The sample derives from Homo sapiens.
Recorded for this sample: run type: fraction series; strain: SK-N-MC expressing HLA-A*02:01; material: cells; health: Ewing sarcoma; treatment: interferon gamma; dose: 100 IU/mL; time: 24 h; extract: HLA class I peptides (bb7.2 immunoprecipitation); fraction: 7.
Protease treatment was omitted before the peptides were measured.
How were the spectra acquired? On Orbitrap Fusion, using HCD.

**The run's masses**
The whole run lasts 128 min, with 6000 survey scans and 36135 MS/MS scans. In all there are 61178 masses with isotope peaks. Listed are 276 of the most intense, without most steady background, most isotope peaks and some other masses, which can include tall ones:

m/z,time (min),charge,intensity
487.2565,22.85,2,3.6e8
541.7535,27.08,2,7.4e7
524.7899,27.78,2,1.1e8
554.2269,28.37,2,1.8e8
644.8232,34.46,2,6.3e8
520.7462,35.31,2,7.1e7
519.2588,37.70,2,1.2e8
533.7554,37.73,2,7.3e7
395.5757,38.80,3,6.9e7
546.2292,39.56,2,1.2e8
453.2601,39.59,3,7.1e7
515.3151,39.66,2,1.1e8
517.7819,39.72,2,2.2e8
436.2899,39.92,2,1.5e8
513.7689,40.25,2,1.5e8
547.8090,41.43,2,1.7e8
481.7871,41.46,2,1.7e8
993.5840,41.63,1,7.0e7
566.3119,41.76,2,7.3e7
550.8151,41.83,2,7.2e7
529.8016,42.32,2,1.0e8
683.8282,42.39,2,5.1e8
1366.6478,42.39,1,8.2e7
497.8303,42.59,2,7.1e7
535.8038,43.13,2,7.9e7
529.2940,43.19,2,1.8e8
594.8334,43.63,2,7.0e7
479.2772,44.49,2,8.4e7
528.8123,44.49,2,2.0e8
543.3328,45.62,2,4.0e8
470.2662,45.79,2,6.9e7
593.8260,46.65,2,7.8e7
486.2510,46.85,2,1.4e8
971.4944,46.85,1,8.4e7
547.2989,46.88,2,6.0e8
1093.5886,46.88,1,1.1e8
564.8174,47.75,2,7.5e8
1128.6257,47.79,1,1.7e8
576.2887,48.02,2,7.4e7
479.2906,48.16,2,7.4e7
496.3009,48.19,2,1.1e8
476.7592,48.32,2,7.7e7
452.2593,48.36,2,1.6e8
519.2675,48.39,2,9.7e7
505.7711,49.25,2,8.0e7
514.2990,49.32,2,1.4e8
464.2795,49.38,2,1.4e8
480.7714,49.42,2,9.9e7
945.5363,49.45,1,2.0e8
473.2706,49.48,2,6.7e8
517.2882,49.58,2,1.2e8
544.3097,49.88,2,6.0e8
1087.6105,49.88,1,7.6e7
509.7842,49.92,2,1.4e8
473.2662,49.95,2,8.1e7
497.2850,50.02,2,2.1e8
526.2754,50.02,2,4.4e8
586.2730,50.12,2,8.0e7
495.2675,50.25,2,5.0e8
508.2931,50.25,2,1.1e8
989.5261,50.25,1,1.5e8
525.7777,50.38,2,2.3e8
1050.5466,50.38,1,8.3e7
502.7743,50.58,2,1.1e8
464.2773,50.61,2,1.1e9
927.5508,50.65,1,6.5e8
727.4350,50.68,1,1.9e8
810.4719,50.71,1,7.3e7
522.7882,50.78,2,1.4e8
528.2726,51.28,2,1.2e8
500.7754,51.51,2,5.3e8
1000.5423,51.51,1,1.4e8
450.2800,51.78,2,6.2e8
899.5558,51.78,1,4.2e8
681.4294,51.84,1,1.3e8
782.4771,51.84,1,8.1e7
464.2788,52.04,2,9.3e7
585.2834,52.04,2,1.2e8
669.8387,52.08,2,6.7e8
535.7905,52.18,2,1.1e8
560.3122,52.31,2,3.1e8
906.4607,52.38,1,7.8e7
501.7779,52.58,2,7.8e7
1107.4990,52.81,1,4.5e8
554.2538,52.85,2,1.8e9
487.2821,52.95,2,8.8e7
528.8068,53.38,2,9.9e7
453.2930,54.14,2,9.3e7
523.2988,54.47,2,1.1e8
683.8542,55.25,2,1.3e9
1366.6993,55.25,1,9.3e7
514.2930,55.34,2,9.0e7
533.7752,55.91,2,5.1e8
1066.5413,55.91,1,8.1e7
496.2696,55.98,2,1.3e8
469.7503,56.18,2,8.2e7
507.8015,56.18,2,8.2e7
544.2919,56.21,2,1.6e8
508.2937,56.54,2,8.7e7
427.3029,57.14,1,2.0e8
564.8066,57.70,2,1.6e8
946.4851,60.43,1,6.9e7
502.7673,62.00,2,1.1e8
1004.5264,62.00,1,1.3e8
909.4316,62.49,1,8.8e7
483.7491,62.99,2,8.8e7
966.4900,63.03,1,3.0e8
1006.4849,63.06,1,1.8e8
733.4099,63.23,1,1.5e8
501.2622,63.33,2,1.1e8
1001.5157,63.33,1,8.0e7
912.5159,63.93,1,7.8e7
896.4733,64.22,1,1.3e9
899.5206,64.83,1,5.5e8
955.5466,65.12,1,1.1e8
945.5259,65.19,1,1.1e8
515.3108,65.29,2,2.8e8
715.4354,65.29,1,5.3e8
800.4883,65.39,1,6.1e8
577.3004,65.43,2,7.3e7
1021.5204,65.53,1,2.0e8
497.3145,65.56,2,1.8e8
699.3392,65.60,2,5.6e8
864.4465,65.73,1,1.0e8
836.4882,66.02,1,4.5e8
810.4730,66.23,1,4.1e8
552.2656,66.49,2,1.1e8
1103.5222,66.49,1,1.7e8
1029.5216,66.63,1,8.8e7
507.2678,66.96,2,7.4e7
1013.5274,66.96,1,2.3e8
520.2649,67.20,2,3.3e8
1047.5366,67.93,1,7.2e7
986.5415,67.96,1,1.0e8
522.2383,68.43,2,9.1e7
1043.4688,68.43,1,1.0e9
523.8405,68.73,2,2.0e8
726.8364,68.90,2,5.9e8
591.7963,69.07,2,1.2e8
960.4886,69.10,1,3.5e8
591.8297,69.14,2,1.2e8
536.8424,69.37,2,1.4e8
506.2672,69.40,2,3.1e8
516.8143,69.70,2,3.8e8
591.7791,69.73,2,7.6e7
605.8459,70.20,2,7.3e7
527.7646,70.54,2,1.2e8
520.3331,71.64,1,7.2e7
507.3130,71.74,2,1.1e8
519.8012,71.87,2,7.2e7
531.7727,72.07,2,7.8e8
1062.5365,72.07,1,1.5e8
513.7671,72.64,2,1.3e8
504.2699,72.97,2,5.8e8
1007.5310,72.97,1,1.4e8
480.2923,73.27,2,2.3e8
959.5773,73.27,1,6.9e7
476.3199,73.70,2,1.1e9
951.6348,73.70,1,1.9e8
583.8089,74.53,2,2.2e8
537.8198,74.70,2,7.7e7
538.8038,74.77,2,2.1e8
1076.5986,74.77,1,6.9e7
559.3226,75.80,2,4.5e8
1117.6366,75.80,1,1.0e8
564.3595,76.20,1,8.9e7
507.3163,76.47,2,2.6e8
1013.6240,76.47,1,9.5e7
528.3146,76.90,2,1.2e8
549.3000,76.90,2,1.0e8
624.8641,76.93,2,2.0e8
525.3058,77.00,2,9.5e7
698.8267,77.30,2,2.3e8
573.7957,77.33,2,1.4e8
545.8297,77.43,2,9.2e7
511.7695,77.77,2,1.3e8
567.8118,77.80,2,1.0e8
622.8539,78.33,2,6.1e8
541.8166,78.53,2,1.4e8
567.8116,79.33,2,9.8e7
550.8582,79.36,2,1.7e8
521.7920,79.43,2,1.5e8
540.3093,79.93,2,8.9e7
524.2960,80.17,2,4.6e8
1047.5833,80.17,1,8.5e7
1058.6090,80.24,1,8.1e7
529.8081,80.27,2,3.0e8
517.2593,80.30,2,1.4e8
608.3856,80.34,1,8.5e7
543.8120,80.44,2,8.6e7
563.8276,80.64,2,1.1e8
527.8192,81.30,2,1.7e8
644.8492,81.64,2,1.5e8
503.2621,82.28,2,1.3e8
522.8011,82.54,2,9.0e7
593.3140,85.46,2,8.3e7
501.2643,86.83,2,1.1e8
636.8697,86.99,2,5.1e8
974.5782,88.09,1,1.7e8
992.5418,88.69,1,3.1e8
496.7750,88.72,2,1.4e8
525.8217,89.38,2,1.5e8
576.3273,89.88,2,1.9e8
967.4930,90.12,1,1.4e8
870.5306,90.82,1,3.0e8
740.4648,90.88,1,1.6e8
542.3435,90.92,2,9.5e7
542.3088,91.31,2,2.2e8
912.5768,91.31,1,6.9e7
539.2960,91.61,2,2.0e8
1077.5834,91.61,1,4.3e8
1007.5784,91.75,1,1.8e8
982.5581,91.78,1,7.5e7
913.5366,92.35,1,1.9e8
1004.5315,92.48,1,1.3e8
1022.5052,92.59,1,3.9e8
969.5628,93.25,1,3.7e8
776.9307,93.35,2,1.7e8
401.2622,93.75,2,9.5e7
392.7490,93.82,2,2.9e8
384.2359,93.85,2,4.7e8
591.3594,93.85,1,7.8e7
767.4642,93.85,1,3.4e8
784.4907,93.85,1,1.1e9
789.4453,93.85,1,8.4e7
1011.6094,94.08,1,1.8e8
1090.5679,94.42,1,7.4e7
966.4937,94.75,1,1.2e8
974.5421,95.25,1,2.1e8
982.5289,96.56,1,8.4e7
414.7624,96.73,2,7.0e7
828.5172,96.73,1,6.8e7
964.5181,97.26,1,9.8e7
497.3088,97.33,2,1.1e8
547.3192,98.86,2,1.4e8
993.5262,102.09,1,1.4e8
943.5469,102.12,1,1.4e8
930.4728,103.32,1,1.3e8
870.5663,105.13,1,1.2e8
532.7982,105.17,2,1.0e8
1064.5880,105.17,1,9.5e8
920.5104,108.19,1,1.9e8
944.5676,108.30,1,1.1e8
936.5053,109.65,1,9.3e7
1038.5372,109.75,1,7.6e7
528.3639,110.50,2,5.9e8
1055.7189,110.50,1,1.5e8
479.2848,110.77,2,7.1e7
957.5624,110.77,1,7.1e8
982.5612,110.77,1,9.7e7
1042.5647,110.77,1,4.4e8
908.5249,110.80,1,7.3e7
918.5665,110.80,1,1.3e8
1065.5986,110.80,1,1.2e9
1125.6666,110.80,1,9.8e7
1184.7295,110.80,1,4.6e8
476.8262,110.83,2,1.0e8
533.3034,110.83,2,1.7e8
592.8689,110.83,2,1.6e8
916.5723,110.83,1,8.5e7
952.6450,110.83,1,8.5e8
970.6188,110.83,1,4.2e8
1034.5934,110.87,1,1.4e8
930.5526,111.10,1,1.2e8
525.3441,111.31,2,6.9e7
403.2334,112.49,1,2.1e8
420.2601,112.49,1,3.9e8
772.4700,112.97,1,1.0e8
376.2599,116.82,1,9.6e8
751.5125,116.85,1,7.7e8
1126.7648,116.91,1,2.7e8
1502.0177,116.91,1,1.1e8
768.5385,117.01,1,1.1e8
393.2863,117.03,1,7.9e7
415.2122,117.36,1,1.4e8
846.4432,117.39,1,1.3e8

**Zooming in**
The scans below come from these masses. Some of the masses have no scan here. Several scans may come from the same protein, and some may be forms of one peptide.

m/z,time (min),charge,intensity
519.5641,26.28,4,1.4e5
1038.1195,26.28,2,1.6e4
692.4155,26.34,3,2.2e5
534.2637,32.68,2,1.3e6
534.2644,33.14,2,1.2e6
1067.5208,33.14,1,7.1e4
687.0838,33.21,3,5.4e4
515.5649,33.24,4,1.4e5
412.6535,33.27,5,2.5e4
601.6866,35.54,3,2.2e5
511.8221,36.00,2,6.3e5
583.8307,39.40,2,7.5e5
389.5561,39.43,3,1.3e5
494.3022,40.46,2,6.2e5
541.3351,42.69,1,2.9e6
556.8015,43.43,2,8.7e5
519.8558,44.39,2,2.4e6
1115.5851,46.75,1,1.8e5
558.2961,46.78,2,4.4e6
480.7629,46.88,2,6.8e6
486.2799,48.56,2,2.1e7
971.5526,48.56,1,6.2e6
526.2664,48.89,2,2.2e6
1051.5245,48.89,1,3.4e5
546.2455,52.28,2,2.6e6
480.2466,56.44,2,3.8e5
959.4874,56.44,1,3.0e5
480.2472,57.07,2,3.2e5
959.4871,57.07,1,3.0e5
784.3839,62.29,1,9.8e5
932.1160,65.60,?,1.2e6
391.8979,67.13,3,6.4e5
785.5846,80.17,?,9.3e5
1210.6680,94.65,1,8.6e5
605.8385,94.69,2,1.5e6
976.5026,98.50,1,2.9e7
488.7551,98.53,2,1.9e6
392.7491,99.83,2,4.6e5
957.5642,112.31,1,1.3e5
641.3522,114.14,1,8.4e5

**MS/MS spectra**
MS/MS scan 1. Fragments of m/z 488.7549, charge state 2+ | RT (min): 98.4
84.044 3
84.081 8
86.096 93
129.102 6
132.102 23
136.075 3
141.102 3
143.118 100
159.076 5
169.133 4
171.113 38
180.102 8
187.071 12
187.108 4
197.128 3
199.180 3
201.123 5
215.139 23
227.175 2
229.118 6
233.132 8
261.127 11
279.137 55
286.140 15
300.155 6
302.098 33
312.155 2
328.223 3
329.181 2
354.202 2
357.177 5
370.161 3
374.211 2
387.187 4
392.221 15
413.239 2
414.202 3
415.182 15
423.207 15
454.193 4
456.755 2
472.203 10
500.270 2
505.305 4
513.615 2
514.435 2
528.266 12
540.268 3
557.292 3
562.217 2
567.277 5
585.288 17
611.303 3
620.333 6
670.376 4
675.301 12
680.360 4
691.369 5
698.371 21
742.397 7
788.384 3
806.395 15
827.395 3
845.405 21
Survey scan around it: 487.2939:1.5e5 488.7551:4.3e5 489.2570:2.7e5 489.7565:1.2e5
Peak assignments:
ion	m/z
L/I immonium	86.096
y1	132.102
a2	143.118
internal DA-CO	159.076
b2	171.113
internal DA	187.071
internal LI-CO	199.180
internal LD-CO	201.123
y2-CH4SO	215.139
internal LI	227.175
internal LD	229.118
y2-H2O	261.127
y2	279.137
b3	286.140
internal LDA	300.155
internal DAD	302.098
y3-CH4SO	328.223
a4	329.181
b4	357.177
y3-H2O	374.211
y3	392.221
internal ADLI	413.239
internal LDAD	415.182
b5-H2O	454.193
precursor-CH4SO 2+	456.755
b5	472.203
y4	505.305
a6	557.292
b6-H2O	567.277
b6	585.288
y5	620.333
a7	670.376
b7-H2O	680.360
y6	691.369
b7	698.371
y7-CH4SO	742.397
y7-H2O	788.384
y7	806.395
b8-H2O	827.395
b8	845.405
Peptide call: GLDADLIM[+15.9949]L
Confidence in the match: 0.99
Competing matches: none close
From: 5'-3' exoribonuclease 1 (XRN1, Q8IZH2)

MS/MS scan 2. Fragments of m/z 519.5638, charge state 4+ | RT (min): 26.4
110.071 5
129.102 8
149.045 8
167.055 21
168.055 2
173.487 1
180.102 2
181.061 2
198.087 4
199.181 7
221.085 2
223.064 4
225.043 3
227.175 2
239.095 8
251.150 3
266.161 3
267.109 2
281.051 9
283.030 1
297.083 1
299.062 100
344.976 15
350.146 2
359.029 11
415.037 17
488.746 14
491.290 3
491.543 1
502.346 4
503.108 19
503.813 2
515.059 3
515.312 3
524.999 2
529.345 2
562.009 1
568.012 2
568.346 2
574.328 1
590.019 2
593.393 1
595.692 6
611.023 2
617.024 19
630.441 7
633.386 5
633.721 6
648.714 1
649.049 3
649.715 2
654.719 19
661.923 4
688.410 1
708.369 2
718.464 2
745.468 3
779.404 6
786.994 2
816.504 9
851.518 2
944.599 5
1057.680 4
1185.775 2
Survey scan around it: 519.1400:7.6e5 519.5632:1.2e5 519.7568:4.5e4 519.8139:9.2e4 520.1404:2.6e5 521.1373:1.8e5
Peak assignments:
ion	m/z
H immonium	110.071
y1-H2O	129.102
a2	199.181
b2	227.175
y16 4+	491.290
y16 4+ 13C	491.543
y4	502.346
precursor-H2O 4+	515.059
precursor-H2O 4+ 13C	515.312
y13 3+	524.999
y9 2+	529.345
y14 3+	568.012
y14 3+ 13C	568.346
y10 2+	593.393
y15 3+	617.024
y5	630.441
y16 3+	654.719
y11 2+	661.923
y12 2+	718.464
y6	745.468
y13 2+	786.994
y7	816.504
y14 2+	851.518
y8	944.599
y9	1057.680
y10	1185.775
Peptide call: ILM[+15.9949]EHIHKLKADKARKK
Confidence in the match: 0.99
Competing matches: none close
From: Large ribosomal subunit protein eL19 (RPL19, P84098)

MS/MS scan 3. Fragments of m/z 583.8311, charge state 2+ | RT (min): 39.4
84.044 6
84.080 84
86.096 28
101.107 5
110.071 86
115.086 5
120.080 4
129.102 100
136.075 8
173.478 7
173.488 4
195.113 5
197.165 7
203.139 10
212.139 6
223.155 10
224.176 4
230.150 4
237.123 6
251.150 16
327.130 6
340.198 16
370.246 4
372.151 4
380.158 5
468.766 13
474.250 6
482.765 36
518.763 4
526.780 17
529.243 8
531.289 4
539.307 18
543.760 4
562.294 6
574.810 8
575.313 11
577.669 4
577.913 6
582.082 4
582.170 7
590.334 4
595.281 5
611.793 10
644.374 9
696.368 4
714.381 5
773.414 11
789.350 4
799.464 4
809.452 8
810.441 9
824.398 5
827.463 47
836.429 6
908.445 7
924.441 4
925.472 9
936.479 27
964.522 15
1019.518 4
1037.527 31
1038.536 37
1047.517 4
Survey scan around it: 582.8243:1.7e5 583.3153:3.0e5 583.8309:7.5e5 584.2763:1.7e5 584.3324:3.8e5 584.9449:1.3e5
Peak assignments:
ion	m/z
E-H2O immonium	84.044
K-NH3 immonium	84.080
L/I immonium	86.096
a1	101.107
H immonium	110.071
y2	203.139
b2-H2O	224.176
y3	340.198
b3	370.246
internal QNE	372.151
b8-NH3 2+	474.250
b8 2+	482.765
b9 2+	539.307
precursor-NH3 2+	575.313
b6-H2O	696.368
b6	714.381
a7	799.464
b7-H2O	809.452
b7-NH3	810.441
b7	827.463
y8-NH3	908.445
y8	925.472
b8	964.522
Peptide call: KLQNETLHLA
Confidence in the match: 0.98
Competing matches: none close
From: Cyclin-A2 (CCNA2, P20248)

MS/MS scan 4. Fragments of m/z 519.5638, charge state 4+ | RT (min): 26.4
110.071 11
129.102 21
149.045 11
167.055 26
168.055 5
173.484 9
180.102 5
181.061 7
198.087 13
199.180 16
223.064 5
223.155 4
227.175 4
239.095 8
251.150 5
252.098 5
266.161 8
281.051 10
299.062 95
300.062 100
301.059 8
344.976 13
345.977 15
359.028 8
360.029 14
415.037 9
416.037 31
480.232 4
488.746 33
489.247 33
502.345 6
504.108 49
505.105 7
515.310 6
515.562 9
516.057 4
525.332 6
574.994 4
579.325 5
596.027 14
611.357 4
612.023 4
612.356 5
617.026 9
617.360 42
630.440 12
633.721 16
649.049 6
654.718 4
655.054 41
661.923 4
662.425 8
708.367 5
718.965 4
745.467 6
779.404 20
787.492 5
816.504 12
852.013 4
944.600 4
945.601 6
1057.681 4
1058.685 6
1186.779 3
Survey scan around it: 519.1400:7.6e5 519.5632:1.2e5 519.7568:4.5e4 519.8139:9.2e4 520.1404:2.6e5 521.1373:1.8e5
Same precursor as scan 2 and at about the same time. Recurring here: scan 2's y5, y6, y7, y8, y9, y11 2+, y15 3+ and y16 3+.
Peak assignments:
ion	m/z
H immonium	110.071
y1-H2O	129.102
a2	199.180
b2	227.175
y4	502.345
precursor-NH3 4+	515.310
precursor-NH3 4+ 13C	515.562
y15 3+	617.026
y5	630.440
y16 3+	654.718
y11 2+	661.923
y6	745.467
y7	816.504
y8	944.600
y9	1057.681
Peptide call: ILM[+15.9949]EHIHKLKADKARKK
Confidence in the match: 0.90
Competing matches: none close
From: Large ribosomal subunit protein eL19 (RPL19, P84098)

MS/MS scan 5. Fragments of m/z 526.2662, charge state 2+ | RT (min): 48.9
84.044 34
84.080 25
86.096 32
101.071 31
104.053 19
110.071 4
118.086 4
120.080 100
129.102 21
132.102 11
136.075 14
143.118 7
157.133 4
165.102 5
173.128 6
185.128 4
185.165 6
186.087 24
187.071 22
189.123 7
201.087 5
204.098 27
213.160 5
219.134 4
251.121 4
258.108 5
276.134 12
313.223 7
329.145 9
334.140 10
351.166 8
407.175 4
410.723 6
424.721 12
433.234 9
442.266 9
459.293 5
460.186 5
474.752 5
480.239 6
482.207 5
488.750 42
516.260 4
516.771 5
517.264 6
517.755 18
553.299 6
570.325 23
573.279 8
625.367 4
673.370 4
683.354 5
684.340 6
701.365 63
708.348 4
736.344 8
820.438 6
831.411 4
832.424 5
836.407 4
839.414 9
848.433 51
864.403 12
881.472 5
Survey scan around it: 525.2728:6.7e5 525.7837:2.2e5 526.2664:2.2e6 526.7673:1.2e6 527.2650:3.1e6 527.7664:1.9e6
Peak assignments:
ion	m/z
E-H2O immonium	84.044
K-NH3 immonium	84.080
L/I immonium	86.096
Q immonium	101.071
M immonium	104.053
F immonium	120.080
internal LA-CO	157.133
internal LA	185.128
y2-H2O	186.087
y2-NH3	187.071
internal AE	201.087
y2	204.098
internal EQ	258.108
internal FQ	276.134
b3	313.223
internal AEQ	329.145
y3-NH3	334.140
y3	351.166
internal QMF	407.175
b7 2+	424.721
b4	442.266
internal AEQM	460.186
b8-NH3 2+	480.239
y4	482.207
b8 2+	488.750
precursor-H2O 2+	517.264
precursor-NH3 2+	517.755
b5-NH3	553.299
b5	570.325
a6	673.370
b6-H2O	683.354
b6-NH3	684.340
b6	701.365
a7	820.438
b7-NH3	831.411
b7	848.433
Peptide call: KLAEQMFQG
Confidence in the match: 0.99
Competing matches: none close
From: Signal peptidase complex subunit 1 (SPCS1, Q9Y6A9)
Apparently also in the isolation window: RMVEGYQGL (2+, m/z 526.76): y1 132.102, y2 189.123, b4 516.260, b5 573.279, b6 736.344, b7 864.403

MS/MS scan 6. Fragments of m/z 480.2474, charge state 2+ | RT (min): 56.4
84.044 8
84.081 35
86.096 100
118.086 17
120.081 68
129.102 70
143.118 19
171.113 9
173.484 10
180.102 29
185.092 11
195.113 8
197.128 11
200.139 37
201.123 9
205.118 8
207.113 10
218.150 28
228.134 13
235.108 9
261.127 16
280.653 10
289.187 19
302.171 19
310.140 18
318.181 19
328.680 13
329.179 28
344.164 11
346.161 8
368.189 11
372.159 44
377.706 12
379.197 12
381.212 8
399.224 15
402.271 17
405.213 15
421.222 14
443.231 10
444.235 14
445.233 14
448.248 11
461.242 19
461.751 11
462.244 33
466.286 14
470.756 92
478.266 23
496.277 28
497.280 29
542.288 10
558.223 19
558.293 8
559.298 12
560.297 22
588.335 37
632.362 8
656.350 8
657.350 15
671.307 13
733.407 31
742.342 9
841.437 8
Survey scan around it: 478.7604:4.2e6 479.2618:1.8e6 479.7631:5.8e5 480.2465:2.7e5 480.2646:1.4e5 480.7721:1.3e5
Peak assignments:
ion	m/z
a1	84.044
K-NH3 immonium	84.081
L/I immonium	86.096
a2	197.128
y2-H2O	200.139
y2-NH3	201.123
b2-H2O	207.113
y2	218.150
y3	289.187
a3	344.164
y7 2+	368.189
b3	372.159
y4	402.271
precursor-CH4SO 2+	448.248
b5	558.223
y6	588.335
b6	671.307
b7	742.342
Peptide call: [-17.0265]-QLM[+15.9949]GEIAKA
Confidence in the match: 0.99
Competing matches: none close
From: Clathrin interactor 1 (CLINT1, Q14677)
Apparently also in the isolation window: IM[+15.9949]TVPPPSV (2+, m/z 478.76): y1 118.086, y2 205.118, b2 261.127, y3 302.171, y4 399.224, b4 461.242, y5 496.277, b5 558.293

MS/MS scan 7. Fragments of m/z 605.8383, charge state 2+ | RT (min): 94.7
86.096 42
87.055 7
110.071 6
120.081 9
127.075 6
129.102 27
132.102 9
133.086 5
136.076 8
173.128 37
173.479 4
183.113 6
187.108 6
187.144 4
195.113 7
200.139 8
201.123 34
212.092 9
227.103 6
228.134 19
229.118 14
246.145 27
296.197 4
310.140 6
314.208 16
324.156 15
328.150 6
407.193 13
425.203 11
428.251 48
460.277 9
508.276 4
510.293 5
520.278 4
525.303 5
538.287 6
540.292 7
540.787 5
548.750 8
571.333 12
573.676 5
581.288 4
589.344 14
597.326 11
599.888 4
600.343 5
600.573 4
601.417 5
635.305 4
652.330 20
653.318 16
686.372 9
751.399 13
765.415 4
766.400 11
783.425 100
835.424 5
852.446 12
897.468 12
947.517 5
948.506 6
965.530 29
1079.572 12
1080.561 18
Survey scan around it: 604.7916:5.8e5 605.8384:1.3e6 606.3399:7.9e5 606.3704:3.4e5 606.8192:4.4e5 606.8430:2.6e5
Peak assignments:
ion	m/z
L/I immonium	86.096
N immonium	87.055
y1	132.102
a2	173.128
b2-H2O	183.113
internal PP	195.113
b2	201.123
internal PE	227.103
y2-H2O	228.134
y2-NH3	229.118
y2	246.145
b3-H2O	296.197
internal PET-H2O	310.140
b3	314.208
internal PPE	324.156
internal PET	328.150
internal PPET	425.203
b4	428.251
y4	460.277
b5-NH3	508.276
b5	525.303
internal PPETL	538.287
precursor-NH3 2+	597.326
internal PPETLN	652.330
y6	686.372
b7	751.399
y7-H2O	765.415
y7-NH3	766.400
y7	783.425
b8-NH3	835.424
b8	852.446
y8	897.468
b9-H2O	947.517
b9-NH3	948.506
b9	965.530
b10	1079.572
Peptide call: SLLNPPETLNL
Confidence in the match: 0.99
Competing matches: none close
From: Cyclin-A2 (CCNA2, P20248)

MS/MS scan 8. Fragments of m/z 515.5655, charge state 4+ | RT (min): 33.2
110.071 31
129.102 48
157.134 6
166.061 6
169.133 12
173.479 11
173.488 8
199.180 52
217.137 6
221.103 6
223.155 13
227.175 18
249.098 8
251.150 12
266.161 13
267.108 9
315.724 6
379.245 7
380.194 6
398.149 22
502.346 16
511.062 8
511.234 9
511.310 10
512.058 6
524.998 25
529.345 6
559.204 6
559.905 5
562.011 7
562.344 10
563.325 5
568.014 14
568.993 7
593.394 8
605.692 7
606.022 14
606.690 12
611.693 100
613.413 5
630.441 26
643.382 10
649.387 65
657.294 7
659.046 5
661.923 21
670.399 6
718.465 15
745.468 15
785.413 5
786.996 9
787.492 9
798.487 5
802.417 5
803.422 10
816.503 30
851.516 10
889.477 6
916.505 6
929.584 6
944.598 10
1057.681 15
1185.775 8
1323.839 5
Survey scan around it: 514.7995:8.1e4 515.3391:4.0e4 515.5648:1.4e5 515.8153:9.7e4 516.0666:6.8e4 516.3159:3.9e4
Compared with scan 2, the neutral mass is about 15.99 Da lighter. Recurring here: that scan's y10, y10 2+, y11 2+, y12 2+, y13 2+, y13 3+, y14 2+ and y14 3+. Moved by the same mass, divided by the ion's charge: scan 2's y15 3+ to 611.693, y16 3+ to 649.387.
Peak assignments:
ion	m/z
H immonium	110.071
y1-H2O	129.102
a2	199.180
internal HI-CO	223.155
b2	227.175
internal EH-H2O	249.098
internal HI	251.150
internal HK	266.161
internal EH	267.108
y5 2+	315.724
internal IHK	379.245
internal EHI	380.194
internal MEH	398.149
y4	502.346
precursor-H2O 4+	511.062
internal LMEH	511.234
precursor-NH3 4+	511.310
y13 3+	524.998
y9 2+	529.345
y14 3+	568.014
y10 2+	593.394
y15 3+	611.693
y5-NH3	613.413
y5	630.441
y16 3+	649.387
y11 2+	661.923
y12 2+	718.465
y6	745.468
y13 2+	786.996
y13 2+ 13C	787.492
y7-H2O	798.487
y7	816.503
y14 2+	851.516
y8	944.598
y9	1057.681
y10	1185.775
Peptide call: ILMEHIHKLKADKARKK
Confidence in the match: 0.99
Competing matches: none close
From: Large ribosomal subunit protein eL19 (RPL19, P84098)

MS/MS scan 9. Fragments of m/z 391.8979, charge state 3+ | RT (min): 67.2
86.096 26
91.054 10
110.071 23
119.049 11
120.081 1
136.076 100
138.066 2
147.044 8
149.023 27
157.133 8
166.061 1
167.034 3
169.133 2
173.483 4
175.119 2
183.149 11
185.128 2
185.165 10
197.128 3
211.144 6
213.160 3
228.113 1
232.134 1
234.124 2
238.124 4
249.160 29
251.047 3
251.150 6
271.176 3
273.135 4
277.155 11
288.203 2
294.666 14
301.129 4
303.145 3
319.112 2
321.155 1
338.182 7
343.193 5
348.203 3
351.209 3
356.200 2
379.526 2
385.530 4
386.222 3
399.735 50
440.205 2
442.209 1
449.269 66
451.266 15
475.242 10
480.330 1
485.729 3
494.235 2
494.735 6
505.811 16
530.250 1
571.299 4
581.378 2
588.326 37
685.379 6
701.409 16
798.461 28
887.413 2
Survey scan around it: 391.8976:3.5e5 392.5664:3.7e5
Peak assignments:
ion	m/z
L/I immonium	86.096
H immonium	110.071
Y immonium	136.076
internal VP-CO	169.133
internal PL-CO	183.149
internal LV-CO	185.165
internal VP	197.128
internal PL	211.144
internal LV	213.160
a2	249.160
internal LH	251.150
y2-NH3	271.176
internal HY-CO	273.135
b2	277.155
y2	288.203
y4 2+	294.666
internal HY	301.129
internal PLH	348.203
y5 2+	351.209
precursor-NH3 3+	386.222
y6 2+	399.735
y7 2+	449.269
y3	451.266
y8 2+	505.811
y4-NH3	571.299
y4	588.326
y5	701.409
y6	798.461
Peptide call: YLVPLHYRL
Confidence in the match: 0.99
Competing matches: none close
From: Mitochondrial inner membrane protein Mpv17 (MPV17, P39210)

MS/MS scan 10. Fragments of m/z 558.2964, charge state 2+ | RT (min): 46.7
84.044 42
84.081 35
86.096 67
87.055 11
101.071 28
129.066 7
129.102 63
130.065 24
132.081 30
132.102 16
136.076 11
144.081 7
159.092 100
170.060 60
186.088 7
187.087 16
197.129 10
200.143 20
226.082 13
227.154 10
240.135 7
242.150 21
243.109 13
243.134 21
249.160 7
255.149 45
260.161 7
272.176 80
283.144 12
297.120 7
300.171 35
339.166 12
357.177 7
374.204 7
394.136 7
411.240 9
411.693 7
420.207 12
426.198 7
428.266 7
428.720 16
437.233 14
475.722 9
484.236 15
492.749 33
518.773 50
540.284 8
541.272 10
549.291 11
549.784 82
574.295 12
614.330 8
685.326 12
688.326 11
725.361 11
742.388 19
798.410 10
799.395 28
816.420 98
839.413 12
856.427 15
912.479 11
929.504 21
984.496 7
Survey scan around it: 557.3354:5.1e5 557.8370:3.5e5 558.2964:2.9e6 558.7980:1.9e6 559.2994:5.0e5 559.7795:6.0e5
Peak assignments:
ion	m/z
E-H2O immonium	84.044
K-NH3 immonium	84.081
L/I immonium	86.096
N immonium	87.055
Q immonium	101.071
y1	132.102
W immonium	159.092
internal GQ	186.088
y2-H2O	242.150
internal QN	243.109
y2-NH3	243.134
y2	260.161
a2	272.176
b2	300.171
y3-NH3	357.177
y3	374.204
b3-NH3	411.240
b7-NH3 2+	420.207
b3	428.266
b7 2+	428.720
b8-NH3 2+	484.236
b8 2+	492.749
b4-NH3	540.284
precursor-H2O 2+	549.291
precursor-NH3 2+	549.784
b5	614.330
y6	688.326
b6-NH3	725.361
b6	742.388
y7-H2O	798.410
y7-NH3	799.395
y7	816.420
b7	856.427
y8-NH3	912.479
y8	929.504
b8	984.496
Peptide call: WLKEGQNQL
Confidence in the match: 0.99
Competing matches: none close
From: Amyloid beta precursor protein binding family B member 1 (APBB1, O00213)

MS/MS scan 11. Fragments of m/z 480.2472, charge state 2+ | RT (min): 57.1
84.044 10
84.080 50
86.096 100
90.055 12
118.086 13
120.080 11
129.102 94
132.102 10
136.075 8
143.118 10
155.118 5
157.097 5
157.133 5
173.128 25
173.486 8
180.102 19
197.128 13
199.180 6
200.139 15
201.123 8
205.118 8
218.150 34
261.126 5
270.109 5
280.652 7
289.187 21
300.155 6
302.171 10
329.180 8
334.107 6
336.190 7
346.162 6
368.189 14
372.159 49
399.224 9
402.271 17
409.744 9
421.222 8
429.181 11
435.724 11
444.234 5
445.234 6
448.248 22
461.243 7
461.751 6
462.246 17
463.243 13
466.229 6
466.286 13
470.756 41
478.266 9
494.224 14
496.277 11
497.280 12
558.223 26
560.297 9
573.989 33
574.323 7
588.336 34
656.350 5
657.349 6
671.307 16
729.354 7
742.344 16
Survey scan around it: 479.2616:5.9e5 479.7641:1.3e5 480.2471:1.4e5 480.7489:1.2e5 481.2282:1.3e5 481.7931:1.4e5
Same precursor as scan 6. The peaks in common include scan 6's b5, b6, b7, y2, y3, y4, y6 and y7 2+.
Peak assignments:
ion	m/z
a1	84.044
K-NH3 immonium	84.080
L/I immonium	86.096
y1	90.055
a2	197.128
y2-H2O	200.139
y2-NH3	201.123
y2	218.150
y3	289.187
internal GEI	300.155
internal M[+15.9949]GE	334.107
y7-CH4SO 2+	336.190
y7 2+	368.189
b3	372.159
y4	402.271
b4	429.181
b8 2+	435.724
precursor-CH4SO 2+	448.248
b5-CH4SO	494.224
b5	558.223
y6	588.336
b6	671.307
b7	742.344
Peptide call: [-17.0265]-QLM[+15.9949]GEIAKA
Confidence in the match: 0.99
Competing matches: none close
From: Clathrin interactor 1 (CLINT1, Q14677)
Apparently also in the isolation window: IM[+15.9949]TVPPPSV (2+, m/z 478.76): y1 118.086, y2 205.118, b2 261.126, y3 302.171, y4 399.224, b4 461.243, y5 496.277

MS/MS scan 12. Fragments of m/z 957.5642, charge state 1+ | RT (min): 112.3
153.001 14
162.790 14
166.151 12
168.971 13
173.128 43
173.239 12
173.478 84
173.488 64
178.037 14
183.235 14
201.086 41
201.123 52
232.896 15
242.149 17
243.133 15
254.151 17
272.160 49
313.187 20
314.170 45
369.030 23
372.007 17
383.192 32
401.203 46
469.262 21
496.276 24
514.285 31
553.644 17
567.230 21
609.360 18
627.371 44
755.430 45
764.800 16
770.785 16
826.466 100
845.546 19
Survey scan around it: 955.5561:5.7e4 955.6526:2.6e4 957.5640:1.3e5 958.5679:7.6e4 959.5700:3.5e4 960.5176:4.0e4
Peak assignments:
ion	m/z
a2	173.128
internal AE	201.086
b2	201.123
internal IQ	242.149
internal EL	243.133
b3	272.160
y3-H2O	313.187
internal LAE	314.170
b4-H2O	383.192
b4	401.203
b5-H2O	496.276
b5	514.285
b6-H2O	609.360
b6	627.371
b7	755.430
b8	826.466
Peptide call: SLAELIQAL
Confidence in the match: 0.99
Competing matches: none close
From: Sestrin-2 (SESN2, P58004)

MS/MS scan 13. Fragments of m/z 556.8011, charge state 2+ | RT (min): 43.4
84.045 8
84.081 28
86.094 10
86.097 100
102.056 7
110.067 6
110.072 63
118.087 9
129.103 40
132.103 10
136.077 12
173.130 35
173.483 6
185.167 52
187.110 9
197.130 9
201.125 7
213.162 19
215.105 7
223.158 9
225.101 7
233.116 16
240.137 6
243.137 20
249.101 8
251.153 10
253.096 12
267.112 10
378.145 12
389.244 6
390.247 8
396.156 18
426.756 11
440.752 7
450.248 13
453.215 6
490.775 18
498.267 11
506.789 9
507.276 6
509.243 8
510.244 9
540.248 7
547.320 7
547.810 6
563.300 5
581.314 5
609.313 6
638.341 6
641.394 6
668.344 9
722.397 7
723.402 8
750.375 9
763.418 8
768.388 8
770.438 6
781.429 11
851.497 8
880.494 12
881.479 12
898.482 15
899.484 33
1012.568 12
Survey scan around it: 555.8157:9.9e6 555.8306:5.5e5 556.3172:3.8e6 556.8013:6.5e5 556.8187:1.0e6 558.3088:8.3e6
Peak assignments:
ion	m/z
K-NH3 immonium	84.081
L/I immonium	86.097
H immonium	110.072
y1	118.087
a2	173.130
b2	201.125
y2-H2O	215.105
y2	233.116
b8 2+	440.752
b4	453.215
b9 2+	498.267
b5	540.248
b6	668.344
b7-H2O	763.418
b7	781.429
b8	880.494
Peptide call: SLDHSKLVDV
Confidence in the match: 0.99
Competing matches: none close
From: Amyloid beta precursor protein binding family B member 1 (APBB1, O00213)

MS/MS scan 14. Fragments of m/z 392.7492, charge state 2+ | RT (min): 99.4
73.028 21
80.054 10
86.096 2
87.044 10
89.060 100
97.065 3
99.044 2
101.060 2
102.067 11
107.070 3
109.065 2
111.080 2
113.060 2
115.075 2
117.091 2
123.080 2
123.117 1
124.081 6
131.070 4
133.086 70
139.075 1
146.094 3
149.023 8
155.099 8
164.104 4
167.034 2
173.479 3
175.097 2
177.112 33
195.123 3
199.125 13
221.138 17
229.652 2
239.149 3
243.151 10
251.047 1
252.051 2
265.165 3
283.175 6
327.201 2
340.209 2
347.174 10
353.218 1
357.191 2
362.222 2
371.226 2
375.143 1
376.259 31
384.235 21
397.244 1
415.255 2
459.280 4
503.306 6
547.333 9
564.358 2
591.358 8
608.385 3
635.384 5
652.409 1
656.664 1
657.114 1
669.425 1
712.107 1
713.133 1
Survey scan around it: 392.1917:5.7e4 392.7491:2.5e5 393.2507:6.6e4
Peak assignments: none
Peptide call: unassigned

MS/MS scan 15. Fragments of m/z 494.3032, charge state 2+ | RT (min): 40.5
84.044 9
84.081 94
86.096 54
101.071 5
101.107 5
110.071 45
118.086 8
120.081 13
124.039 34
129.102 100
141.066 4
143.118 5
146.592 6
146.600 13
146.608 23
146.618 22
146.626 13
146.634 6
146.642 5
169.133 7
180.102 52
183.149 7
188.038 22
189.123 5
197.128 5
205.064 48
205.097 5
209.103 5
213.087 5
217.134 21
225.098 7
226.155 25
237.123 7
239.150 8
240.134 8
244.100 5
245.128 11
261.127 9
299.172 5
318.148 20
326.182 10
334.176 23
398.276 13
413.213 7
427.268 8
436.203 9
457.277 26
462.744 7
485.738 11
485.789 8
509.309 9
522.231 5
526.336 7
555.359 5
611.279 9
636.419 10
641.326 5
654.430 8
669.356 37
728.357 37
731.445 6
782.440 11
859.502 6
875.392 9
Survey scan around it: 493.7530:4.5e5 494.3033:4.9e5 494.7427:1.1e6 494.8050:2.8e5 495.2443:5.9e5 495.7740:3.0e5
Peak assignments:
ion	m/z
Q-NH3 immonium	84.044
K-NH3 immonium	84.081
Q immonium	101.071
a1	101.107
F immonium	120.081
y2	237.123
b2-H2O	239.150
b2-NH3	240.134
y3	334.176
b4	427.268
precursor-NH3 2+	485.789
b5	555.359
b6-H2O	636.419
b6	654.430
y7	731.445
y8	859.502
Peptide call: KQAVKVPFA
Confidence in the match: 0.90
Competing matches: none close
From: General transcription factor II-I (GTF2I, P78347)
Apparently also in the isolation window: LM[+15.9949]SDLSHAV (2+, m/z 494.74): y1 118.086, y2 189.123, b2 261.127, y3 326.182, y4 413.213, y6 641.326, y7 728.357, y8 875.392

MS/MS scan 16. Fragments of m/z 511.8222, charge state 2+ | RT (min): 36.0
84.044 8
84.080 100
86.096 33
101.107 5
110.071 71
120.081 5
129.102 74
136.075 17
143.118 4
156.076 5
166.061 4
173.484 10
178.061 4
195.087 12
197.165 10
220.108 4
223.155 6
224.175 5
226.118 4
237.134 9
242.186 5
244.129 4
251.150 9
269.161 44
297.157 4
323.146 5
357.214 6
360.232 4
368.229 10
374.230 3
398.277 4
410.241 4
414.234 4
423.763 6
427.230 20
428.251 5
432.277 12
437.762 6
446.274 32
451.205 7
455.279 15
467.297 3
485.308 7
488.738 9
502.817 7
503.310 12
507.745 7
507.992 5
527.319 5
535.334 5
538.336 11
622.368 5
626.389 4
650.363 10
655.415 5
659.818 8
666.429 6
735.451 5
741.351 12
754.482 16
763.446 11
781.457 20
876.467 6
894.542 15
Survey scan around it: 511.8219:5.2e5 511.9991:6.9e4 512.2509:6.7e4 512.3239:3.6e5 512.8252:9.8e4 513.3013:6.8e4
Peak assignments:
ion	m/z
K-NH3 immonium	84.080
L/I immonium	86.096
a1	101.107
H immonium	110.071
b2-H2O	224.175
internal VH	237.134
b2	242.186
internal DK	244.129
y2-H2O	251.150
y2	269.161
b3	357.214
y3	368.229
internal KAVV	398.277
internal DKAV	414.234
internal LDKA	428.251
b8-NH3 2+	437.762
b8 2+	446.274
y4	467.297
b4	485.308
precursor-H2O 2+	502.817
precursor-NH3 2+	503.310
y5	538.336
b6	655.415
y6	666.429
b7	754.482
y7-H2O	763.446
y7	781.457
y8	894.542
Peptide call: KLDKAVVHL
Confidence in the match: 0.99
Competing matches: none close
From: Testis-expressed protein 15 (TEX15, Q9BXT5)

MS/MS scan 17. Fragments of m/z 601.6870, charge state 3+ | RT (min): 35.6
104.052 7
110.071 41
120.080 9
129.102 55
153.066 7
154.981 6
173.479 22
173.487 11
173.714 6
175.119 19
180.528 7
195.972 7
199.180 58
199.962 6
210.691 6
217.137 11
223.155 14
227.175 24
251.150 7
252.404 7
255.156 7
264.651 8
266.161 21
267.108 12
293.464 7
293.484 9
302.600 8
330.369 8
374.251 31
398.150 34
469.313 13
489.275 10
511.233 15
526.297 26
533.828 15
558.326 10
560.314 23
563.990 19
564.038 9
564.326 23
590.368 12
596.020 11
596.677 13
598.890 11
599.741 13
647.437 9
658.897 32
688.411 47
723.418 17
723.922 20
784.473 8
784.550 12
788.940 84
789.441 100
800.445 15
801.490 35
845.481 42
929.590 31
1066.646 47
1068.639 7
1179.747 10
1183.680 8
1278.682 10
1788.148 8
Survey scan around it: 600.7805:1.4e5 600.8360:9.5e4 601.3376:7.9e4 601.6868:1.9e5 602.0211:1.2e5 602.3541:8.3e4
Compared with scan 8, this peptide measures about 256.19 Da lighter. Shared peaks include that scan's b2. Shifted by that mass: that scan's y5 to 374.251 (y3 here), y6 to 489.275 (y4 here), y7 to 560.314 (y5 here), y8 to 688.411 (y6 here), y9 to 801.490 (y7 here).
Peak assignments:
ion	m/z
M immonium	104.052
H immonium	110.071
y1	175.119
a2	199.180
internal HI-CO	223.155
b2	227.175
internal HI	251.150
internal HK	266.161
internal EH	267.108
y3	374.251
internal MEH	398.150
y4	489.275
internal LMEH	511.233
y13 3+	526.297
y9 2+	533.828
b9 2+	558.326
y5	560.314
y14 3+	563.990
y14 3+ 13C	564.326
y10 2+	590.368
y11 2+	658.897
y6	688.411
y12 2+	723.418
y12 2+ 13C	723.922
y7-NH3	784.473
y13 2+	788.940
y13 2+ 13C	789.441
y7	801.490
y14 2+	845.481
y8	929.590
y9	1066.646
Peptide call: ILMEHIHKLKADKAR
Confidence in the match: 0.99
Competing matches: none close
From: Large ribosomal subunit protein eL19 (RPL19, P84098)

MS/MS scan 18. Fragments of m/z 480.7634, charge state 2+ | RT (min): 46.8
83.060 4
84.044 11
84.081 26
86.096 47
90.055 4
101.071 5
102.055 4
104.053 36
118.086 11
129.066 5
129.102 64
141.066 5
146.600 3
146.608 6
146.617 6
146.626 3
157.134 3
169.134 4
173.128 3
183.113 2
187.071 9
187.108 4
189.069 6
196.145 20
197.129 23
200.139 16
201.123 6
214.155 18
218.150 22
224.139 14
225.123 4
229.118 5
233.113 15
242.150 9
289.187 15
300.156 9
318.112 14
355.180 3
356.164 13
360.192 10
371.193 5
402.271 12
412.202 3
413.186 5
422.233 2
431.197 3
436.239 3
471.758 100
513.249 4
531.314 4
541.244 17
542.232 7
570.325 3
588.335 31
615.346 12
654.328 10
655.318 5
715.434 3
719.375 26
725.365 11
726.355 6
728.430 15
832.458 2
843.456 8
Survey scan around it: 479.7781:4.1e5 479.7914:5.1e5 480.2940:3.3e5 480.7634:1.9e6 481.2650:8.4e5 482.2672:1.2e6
Compared with scan 6, the neutral mass is about 1.03 Da heavier. The peaks in common include that scan's y2, y3, y4 and y6.
Peak assignments:
ion	m/z
E-H2O immonium	84.044
K-NH3 immonium	84.081
L/I immonium	86.096
y1	90.055
a1	101.071
E immonium	102.055
M immonium	104.053
internal GE	187.071
internal MG	189.069
y2-H2O	200.139
y2-NH3	201.123
a2	214.155
y2	218.150
b2-H2O	224.139
b2-NH3	225.123
b2	242.150
y3	289.187
internal GEI	300.156
internal MGE	318.112
b3-H2O	355.180
b3-NH3	356.164
y7 2+	360.192
internal GEIA	371.193
y4	402.271
b4-H2O	412.202
b4-NH3	413.186
internal LMGE	431.197
b8 2+	436.239
precursor-H2O 2+	471.758
y5	531.314
b5-H2O	541.244
b5-NH3	542.232
y6-H2O	570.325
y6	588.335
b6-H2O	654.328
b6-NH3	655.318
y7	719.375
b7-H2O	725.365
b7-NH3	726.355
y8	832.458
Peptide call: QLMGEIAKA
Confidence in the match: 0.99
Competing matches: none close
From: Clathrin interactor 1 (CLINT1, Q14677)

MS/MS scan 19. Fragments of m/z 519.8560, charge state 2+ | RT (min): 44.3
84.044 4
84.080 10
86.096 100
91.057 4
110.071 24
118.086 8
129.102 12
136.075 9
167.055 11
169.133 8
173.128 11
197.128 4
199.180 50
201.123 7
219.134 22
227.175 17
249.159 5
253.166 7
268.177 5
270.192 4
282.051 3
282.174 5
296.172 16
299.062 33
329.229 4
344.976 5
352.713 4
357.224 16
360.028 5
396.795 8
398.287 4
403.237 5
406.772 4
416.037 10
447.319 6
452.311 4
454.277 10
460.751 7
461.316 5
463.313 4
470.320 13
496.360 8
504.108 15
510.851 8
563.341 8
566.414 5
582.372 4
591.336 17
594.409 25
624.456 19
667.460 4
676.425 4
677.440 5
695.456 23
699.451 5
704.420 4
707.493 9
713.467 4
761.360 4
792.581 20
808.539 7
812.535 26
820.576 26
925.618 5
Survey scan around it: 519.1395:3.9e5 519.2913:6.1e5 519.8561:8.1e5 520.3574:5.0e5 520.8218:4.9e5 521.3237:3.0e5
Peak assignments:
ion	m/z
K-NH3 immonium	84.080
L/I immonium	86.096
y1	118.086
internal PV-CO	169.133
internal PV	197.128
a2	199.180
y2-H2O	201.123
y2	219.134
b2	227.175
internal IR	270.192
internal IRK	398.287
y7 2+	406.772
b8-H2O 2+	452.311
b8 2+	461.316
y8 2+	463.313
b4	496.360
precursor-H2O 2+	510.851
b5	624.456
y6	699.451
a7	792.581
y7	812.535
b7	820.576
y8	925.618
Peptide call: LIIRKPVTV
Confidence in the match: 0.99
Competing matches: none close
From: Large ribosomal subunit protein eL19 (RPL19, P84098)
Apparently also in the isolation window: RSLPHITDV (2+, m/z 519.29): b3 357.224, b4 454.277, b5 591.336, b6 704.420

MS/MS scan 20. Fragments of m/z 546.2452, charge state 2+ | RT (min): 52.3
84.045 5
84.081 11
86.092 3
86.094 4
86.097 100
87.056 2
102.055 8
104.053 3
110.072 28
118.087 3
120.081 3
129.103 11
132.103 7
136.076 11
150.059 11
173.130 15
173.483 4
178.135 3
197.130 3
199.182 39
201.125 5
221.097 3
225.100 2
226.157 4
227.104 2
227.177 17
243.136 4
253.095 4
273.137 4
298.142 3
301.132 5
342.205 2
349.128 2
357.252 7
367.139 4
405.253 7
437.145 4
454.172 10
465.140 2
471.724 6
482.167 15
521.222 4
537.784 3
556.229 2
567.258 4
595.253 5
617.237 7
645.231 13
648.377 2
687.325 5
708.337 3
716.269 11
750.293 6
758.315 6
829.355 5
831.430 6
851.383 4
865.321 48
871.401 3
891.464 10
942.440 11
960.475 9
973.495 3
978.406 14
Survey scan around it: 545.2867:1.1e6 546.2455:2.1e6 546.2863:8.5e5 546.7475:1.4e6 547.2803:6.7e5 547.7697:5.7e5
Peak assignments:
ion	m/z
L/I immonium	86.097
N immonium	87.056
M immonium	104.053
H immonium	110.072
Y immonium	136.076
y1	150.059
a2	199.182
y2	221.097
internal DH-CO	225.100
b2	227.177
internal DH	253.095
internal HY-CO	273.137
internal HY	301.132
b3	342.205
y6-NH3 2+	367.139
b8 2+	471.724
internal DNDH	482.167
y4	521.222
b6	708.337
y6	750.293
y7	865.321
b7	871.401
b8	942.440
y8	978.406
Peptide call: LLDNDHYAM
Confidence in the match: 0.99
Competing matches: none close
From: Lon protease homolog 2, peroxisomal (LONP2, Q86WA8)

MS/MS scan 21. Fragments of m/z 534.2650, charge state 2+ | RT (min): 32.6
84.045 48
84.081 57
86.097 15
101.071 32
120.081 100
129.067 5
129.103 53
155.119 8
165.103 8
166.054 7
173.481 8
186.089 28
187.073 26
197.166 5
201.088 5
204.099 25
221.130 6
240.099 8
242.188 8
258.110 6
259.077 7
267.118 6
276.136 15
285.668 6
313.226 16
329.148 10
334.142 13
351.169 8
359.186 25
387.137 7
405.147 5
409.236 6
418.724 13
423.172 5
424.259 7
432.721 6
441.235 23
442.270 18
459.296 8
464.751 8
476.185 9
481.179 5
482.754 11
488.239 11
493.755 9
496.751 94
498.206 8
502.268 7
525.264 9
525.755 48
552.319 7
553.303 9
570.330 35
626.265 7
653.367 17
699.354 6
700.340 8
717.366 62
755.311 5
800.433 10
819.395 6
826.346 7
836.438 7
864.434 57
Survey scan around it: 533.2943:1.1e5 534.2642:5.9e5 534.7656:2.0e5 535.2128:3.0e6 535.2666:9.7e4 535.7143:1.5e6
Relative to scan 5, the neutral mass is about 16.00 Da heavier. Recurring here: scan 5's b3, b4, b5, y2 and y3. Shifted by that mass, divided by the ion's charge: that scan's b6 to 717.366, b7 to 864.434, b7 2+ to 432.721, b8 2+ to 496.751, y4 to 498.206.
Peak assignments:
ion	m/z
E-H2O immonium	84.045
K-NH3 immonium	84.081
L/I immonium	86.097
Q immonium	101.071
F immonium	120.081
y2-H2O	186.089
y2-NH3	187.073
internal AE	201.088
y2	204.099
internal EQ-H2O	240.099
b2	242.188
internal EQ	258.110
internal FQ	276.136
b5 2+	285.668
b3	313.226
internal AEQ	329.148
y3-NH3	334.142
y3	351.169
b6 2+	359.186
internal EQM[+15.9949]-H2O	387.137
internal EQM[+15.9949]	405.147
internal QM[+15.9949]F	423.172
b4-H2O	424.259
b7 2+	432.721
b4	442.270
internal AEQM[+15.9949]	476.185
y4-NH3	481.179
b8-NH3 2+	488.239
b8 2+	496.751
y4	498.206
precursor-CH4SO 2+	502.268
precursor-H2O 2+	525.264
precursor-NH3 2+	525.755
b5-H2O	552.319
b5-NH3	553.303
b5	570.330
y5	626.265
b6-CH4SO	653.367
b6-H2O	699.354
b6-NH3	700.340
b6	717.366
y6	755.311
b7-CH4SO	800.433
y7	826.346
a7	836.438
b7	864.434
Peptide call: KLAEQM[+15.9949]FQG
Confidence in the match: 0.99
Competing matches: none close
From: Signal peptidase complex subunit 1 (SPCS1, Q9Y6A9)

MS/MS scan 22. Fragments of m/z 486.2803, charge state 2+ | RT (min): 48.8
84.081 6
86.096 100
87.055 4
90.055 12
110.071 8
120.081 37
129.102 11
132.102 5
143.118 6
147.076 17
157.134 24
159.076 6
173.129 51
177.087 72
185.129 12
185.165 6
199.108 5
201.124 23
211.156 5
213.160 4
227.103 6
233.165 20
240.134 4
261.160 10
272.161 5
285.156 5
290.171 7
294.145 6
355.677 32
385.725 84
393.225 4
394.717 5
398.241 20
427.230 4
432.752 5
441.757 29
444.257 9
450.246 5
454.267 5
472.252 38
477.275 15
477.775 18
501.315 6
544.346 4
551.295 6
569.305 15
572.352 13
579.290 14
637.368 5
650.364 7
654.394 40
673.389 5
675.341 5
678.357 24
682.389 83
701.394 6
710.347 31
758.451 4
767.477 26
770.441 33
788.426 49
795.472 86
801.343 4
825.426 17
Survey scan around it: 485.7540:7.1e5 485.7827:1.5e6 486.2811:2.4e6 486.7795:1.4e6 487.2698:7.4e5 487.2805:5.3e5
Peak assignments:
ion	m/z
L/I immonium	86.096
y1	90.055
y2-H2O	159.076
internal LS-CO	173.129
y2	177.087
internal EP-CO	199.108
internal LS	201.124
internal EP	227.103
y3-H2O	272.161
b5 2+	285.156
y3	290.171
b7 2+	398.241
b8-H2O 2+	432.752
b8 2+	441.757
a4	444.257
b4	472.252
precursor-H2O 2+	477.275
precursor-H2O 2+ 13C	477.775
b5-H2O	551.295
b5	569.305
a6	654.394
b6	682.389
a7	767.477
b7	795.472
Peptide call: RVSEPLLSA
Confidence in the match: 0.99
Competing matches: none close
From: Myocardin-related transcription factor A (MRTFA, Q969V6)

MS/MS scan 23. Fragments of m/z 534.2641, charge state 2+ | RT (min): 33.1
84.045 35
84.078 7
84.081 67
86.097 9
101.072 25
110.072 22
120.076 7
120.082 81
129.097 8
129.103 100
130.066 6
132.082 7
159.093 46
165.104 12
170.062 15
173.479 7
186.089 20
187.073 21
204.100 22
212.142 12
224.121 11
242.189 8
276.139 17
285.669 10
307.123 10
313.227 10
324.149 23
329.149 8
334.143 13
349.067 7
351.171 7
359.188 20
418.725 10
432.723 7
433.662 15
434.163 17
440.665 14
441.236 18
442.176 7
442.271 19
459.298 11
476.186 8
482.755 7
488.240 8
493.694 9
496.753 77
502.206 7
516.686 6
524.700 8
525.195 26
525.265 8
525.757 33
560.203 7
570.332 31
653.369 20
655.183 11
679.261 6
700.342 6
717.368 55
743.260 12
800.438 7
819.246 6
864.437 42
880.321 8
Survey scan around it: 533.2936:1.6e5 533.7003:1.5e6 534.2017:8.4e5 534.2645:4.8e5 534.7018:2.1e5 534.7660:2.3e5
The same precursor as scan 21 and at about the same time. The peaks in common include scan 21's b5 2+, b6, b6 2+, b7, b7 2+, b8 2+, y2 and y3.
Peak assignments:
ion	m/z
E-H2O immonium	84.045
K-NH3 immonium	84.081
L/I immonium	86.097
Q immonium	101.072
F immonium	120.082
y2-H2O	186.089
y2-NH3	187.073
y2	204.100
b2	242.189
internal FQ	276.139
b5 2+	285.669
b3	313.227
internal AEQ	329.149
y3-NH3	334.143
y3	351.171
b6 2+	359.188
b7 2+	432.723
b4	442.271
internal AEQM[+15.9949]	476.186
b8-NH3 2+	488.240
b8 2+	496.753
precursor-H2O 2+	525.265
precursor-NH3 2+	525.757
b5	570.332
b6-CH4SO	653.369
b6-NH3	700.342
b6	717.368
b7-CH4SO	800.438
b7	864.437
Peptide call: KLAEQM[+15.9949]FQG
Confidence in the match: 0.99
Competing matches: none close
From: Signal peptidase complex subunit 1 (SPCS1, Q9Y6A9)

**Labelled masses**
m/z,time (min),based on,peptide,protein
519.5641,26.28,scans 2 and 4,ILM[+15.9949]EHIHKLKADKARKK,RPL19
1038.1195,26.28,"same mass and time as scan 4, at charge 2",ILM[+15.9949]EHIHKLKADKARKK,RPL19
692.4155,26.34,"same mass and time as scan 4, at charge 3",ILM[+15.9949]EHIHKLKADKARKK,RPL19
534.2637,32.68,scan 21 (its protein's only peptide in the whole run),KLAEQM[+15.9949]FQG,SPCS1 (rests on one peptide)
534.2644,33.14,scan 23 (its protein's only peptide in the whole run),KLAEQM[+15.9949]FQG,SPCS1 (rests on one peptide)
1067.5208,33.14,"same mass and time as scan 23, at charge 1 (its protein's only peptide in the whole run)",KLAEQM[+15.9949]FQG,SPCS1 (rests on one peptide)
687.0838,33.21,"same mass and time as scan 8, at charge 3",ILMEHIHKLKADKARKK,RPL19
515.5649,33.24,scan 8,ILMEHIHKLKADKARKK,RPL19
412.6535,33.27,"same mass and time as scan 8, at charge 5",ILMEHIHKLKADKARKK,RPL19
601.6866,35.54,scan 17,ILMEHIHKLKADKAR,RPL19
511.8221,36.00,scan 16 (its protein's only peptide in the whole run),KLDKAVVHL,TEX15 (rests on one peptide)
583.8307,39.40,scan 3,KLQNETLHLA,CCNA2
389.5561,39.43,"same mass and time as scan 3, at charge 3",KLQNETLHLA,CCNA2
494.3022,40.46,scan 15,KQAVKVPFA,GTF2I
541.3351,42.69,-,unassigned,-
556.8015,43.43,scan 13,SLDHSKLVDV,APBB1
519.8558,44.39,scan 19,LIIRKPVTV,RPL19
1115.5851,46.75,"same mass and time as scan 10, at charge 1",WLKEGQNQL,APBB1
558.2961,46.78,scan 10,WLKEGQNQL,APBB1
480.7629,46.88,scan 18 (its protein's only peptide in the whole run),QLMGEIAKA,CLINT1 (rests on one peptide)
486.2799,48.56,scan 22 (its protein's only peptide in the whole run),RVSEPLLSA,MRTFA (rests on one peptide)
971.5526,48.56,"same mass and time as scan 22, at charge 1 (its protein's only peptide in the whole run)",RVSEPLLSA,MRTFA (rests on one peptide)
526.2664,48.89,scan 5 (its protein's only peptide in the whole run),KLAEQMFQG,SPCS1 (rests on one peptide)
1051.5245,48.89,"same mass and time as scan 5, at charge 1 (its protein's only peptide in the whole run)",KLAEQMFQG,SPCS1 (rests on one peptide)
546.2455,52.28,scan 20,LLDNDHYAM,LONP2
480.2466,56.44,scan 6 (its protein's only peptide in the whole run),[-17.0265]-QLM[+15.9949]GEIAKA,CLINT1 (rests on one peptide)
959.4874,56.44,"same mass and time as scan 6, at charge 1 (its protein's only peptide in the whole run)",[-17.0265]-QLM[+15.9949]GEIAKA,CLINT1 (rests on one peptide)
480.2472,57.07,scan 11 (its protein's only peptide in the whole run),[-17.0265]-QLM[+15.9949]GEIAKA,CLINT1 (rests on one peptide)
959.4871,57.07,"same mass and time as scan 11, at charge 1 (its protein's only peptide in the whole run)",[-17.0265]-QLM[+15.9949]GEIAKA,CLINT1 (rests on one peptide)
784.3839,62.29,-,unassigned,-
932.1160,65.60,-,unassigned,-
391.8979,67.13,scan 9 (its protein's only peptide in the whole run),YLVPLHYRL,MPV17 (rests on one peptide)
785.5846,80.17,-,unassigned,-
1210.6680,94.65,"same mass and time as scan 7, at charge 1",SLLNPPETLNL,CCNA2
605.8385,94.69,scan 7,SLLNPPETLNL,CCNA2
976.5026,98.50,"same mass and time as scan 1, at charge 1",GLDADLIM[+15.9949]L,XRN1
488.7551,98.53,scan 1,GLDADLIM[+15.9949]L,XRN1
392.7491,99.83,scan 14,unassigned,-
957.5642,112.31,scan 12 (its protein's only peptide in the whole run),SLAELIQAL,SESN2 (rests on one peptide)
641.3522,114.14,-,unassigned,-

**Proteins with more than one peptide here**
- Scans 2, 4, 8, 17 and 19: 3 peptides of Large ribosomal subunit protein eL19 (RPL19, P84098). These scans cover residues 49-57 and 137-153 of its 196 residues.
- Scans 3 and 7: 2 peptides of Cyclin-A2 (CCNA2, P20248). These scans cover residues 226-235 and 422-432 of its 432 residues.
- Scans 10 and 13: 2 peptides of Amyloid beta precursor protein binding family B member 1 (APBB1, O00213). These scans cover residues 69-77 and 517-526 of its 710 residues.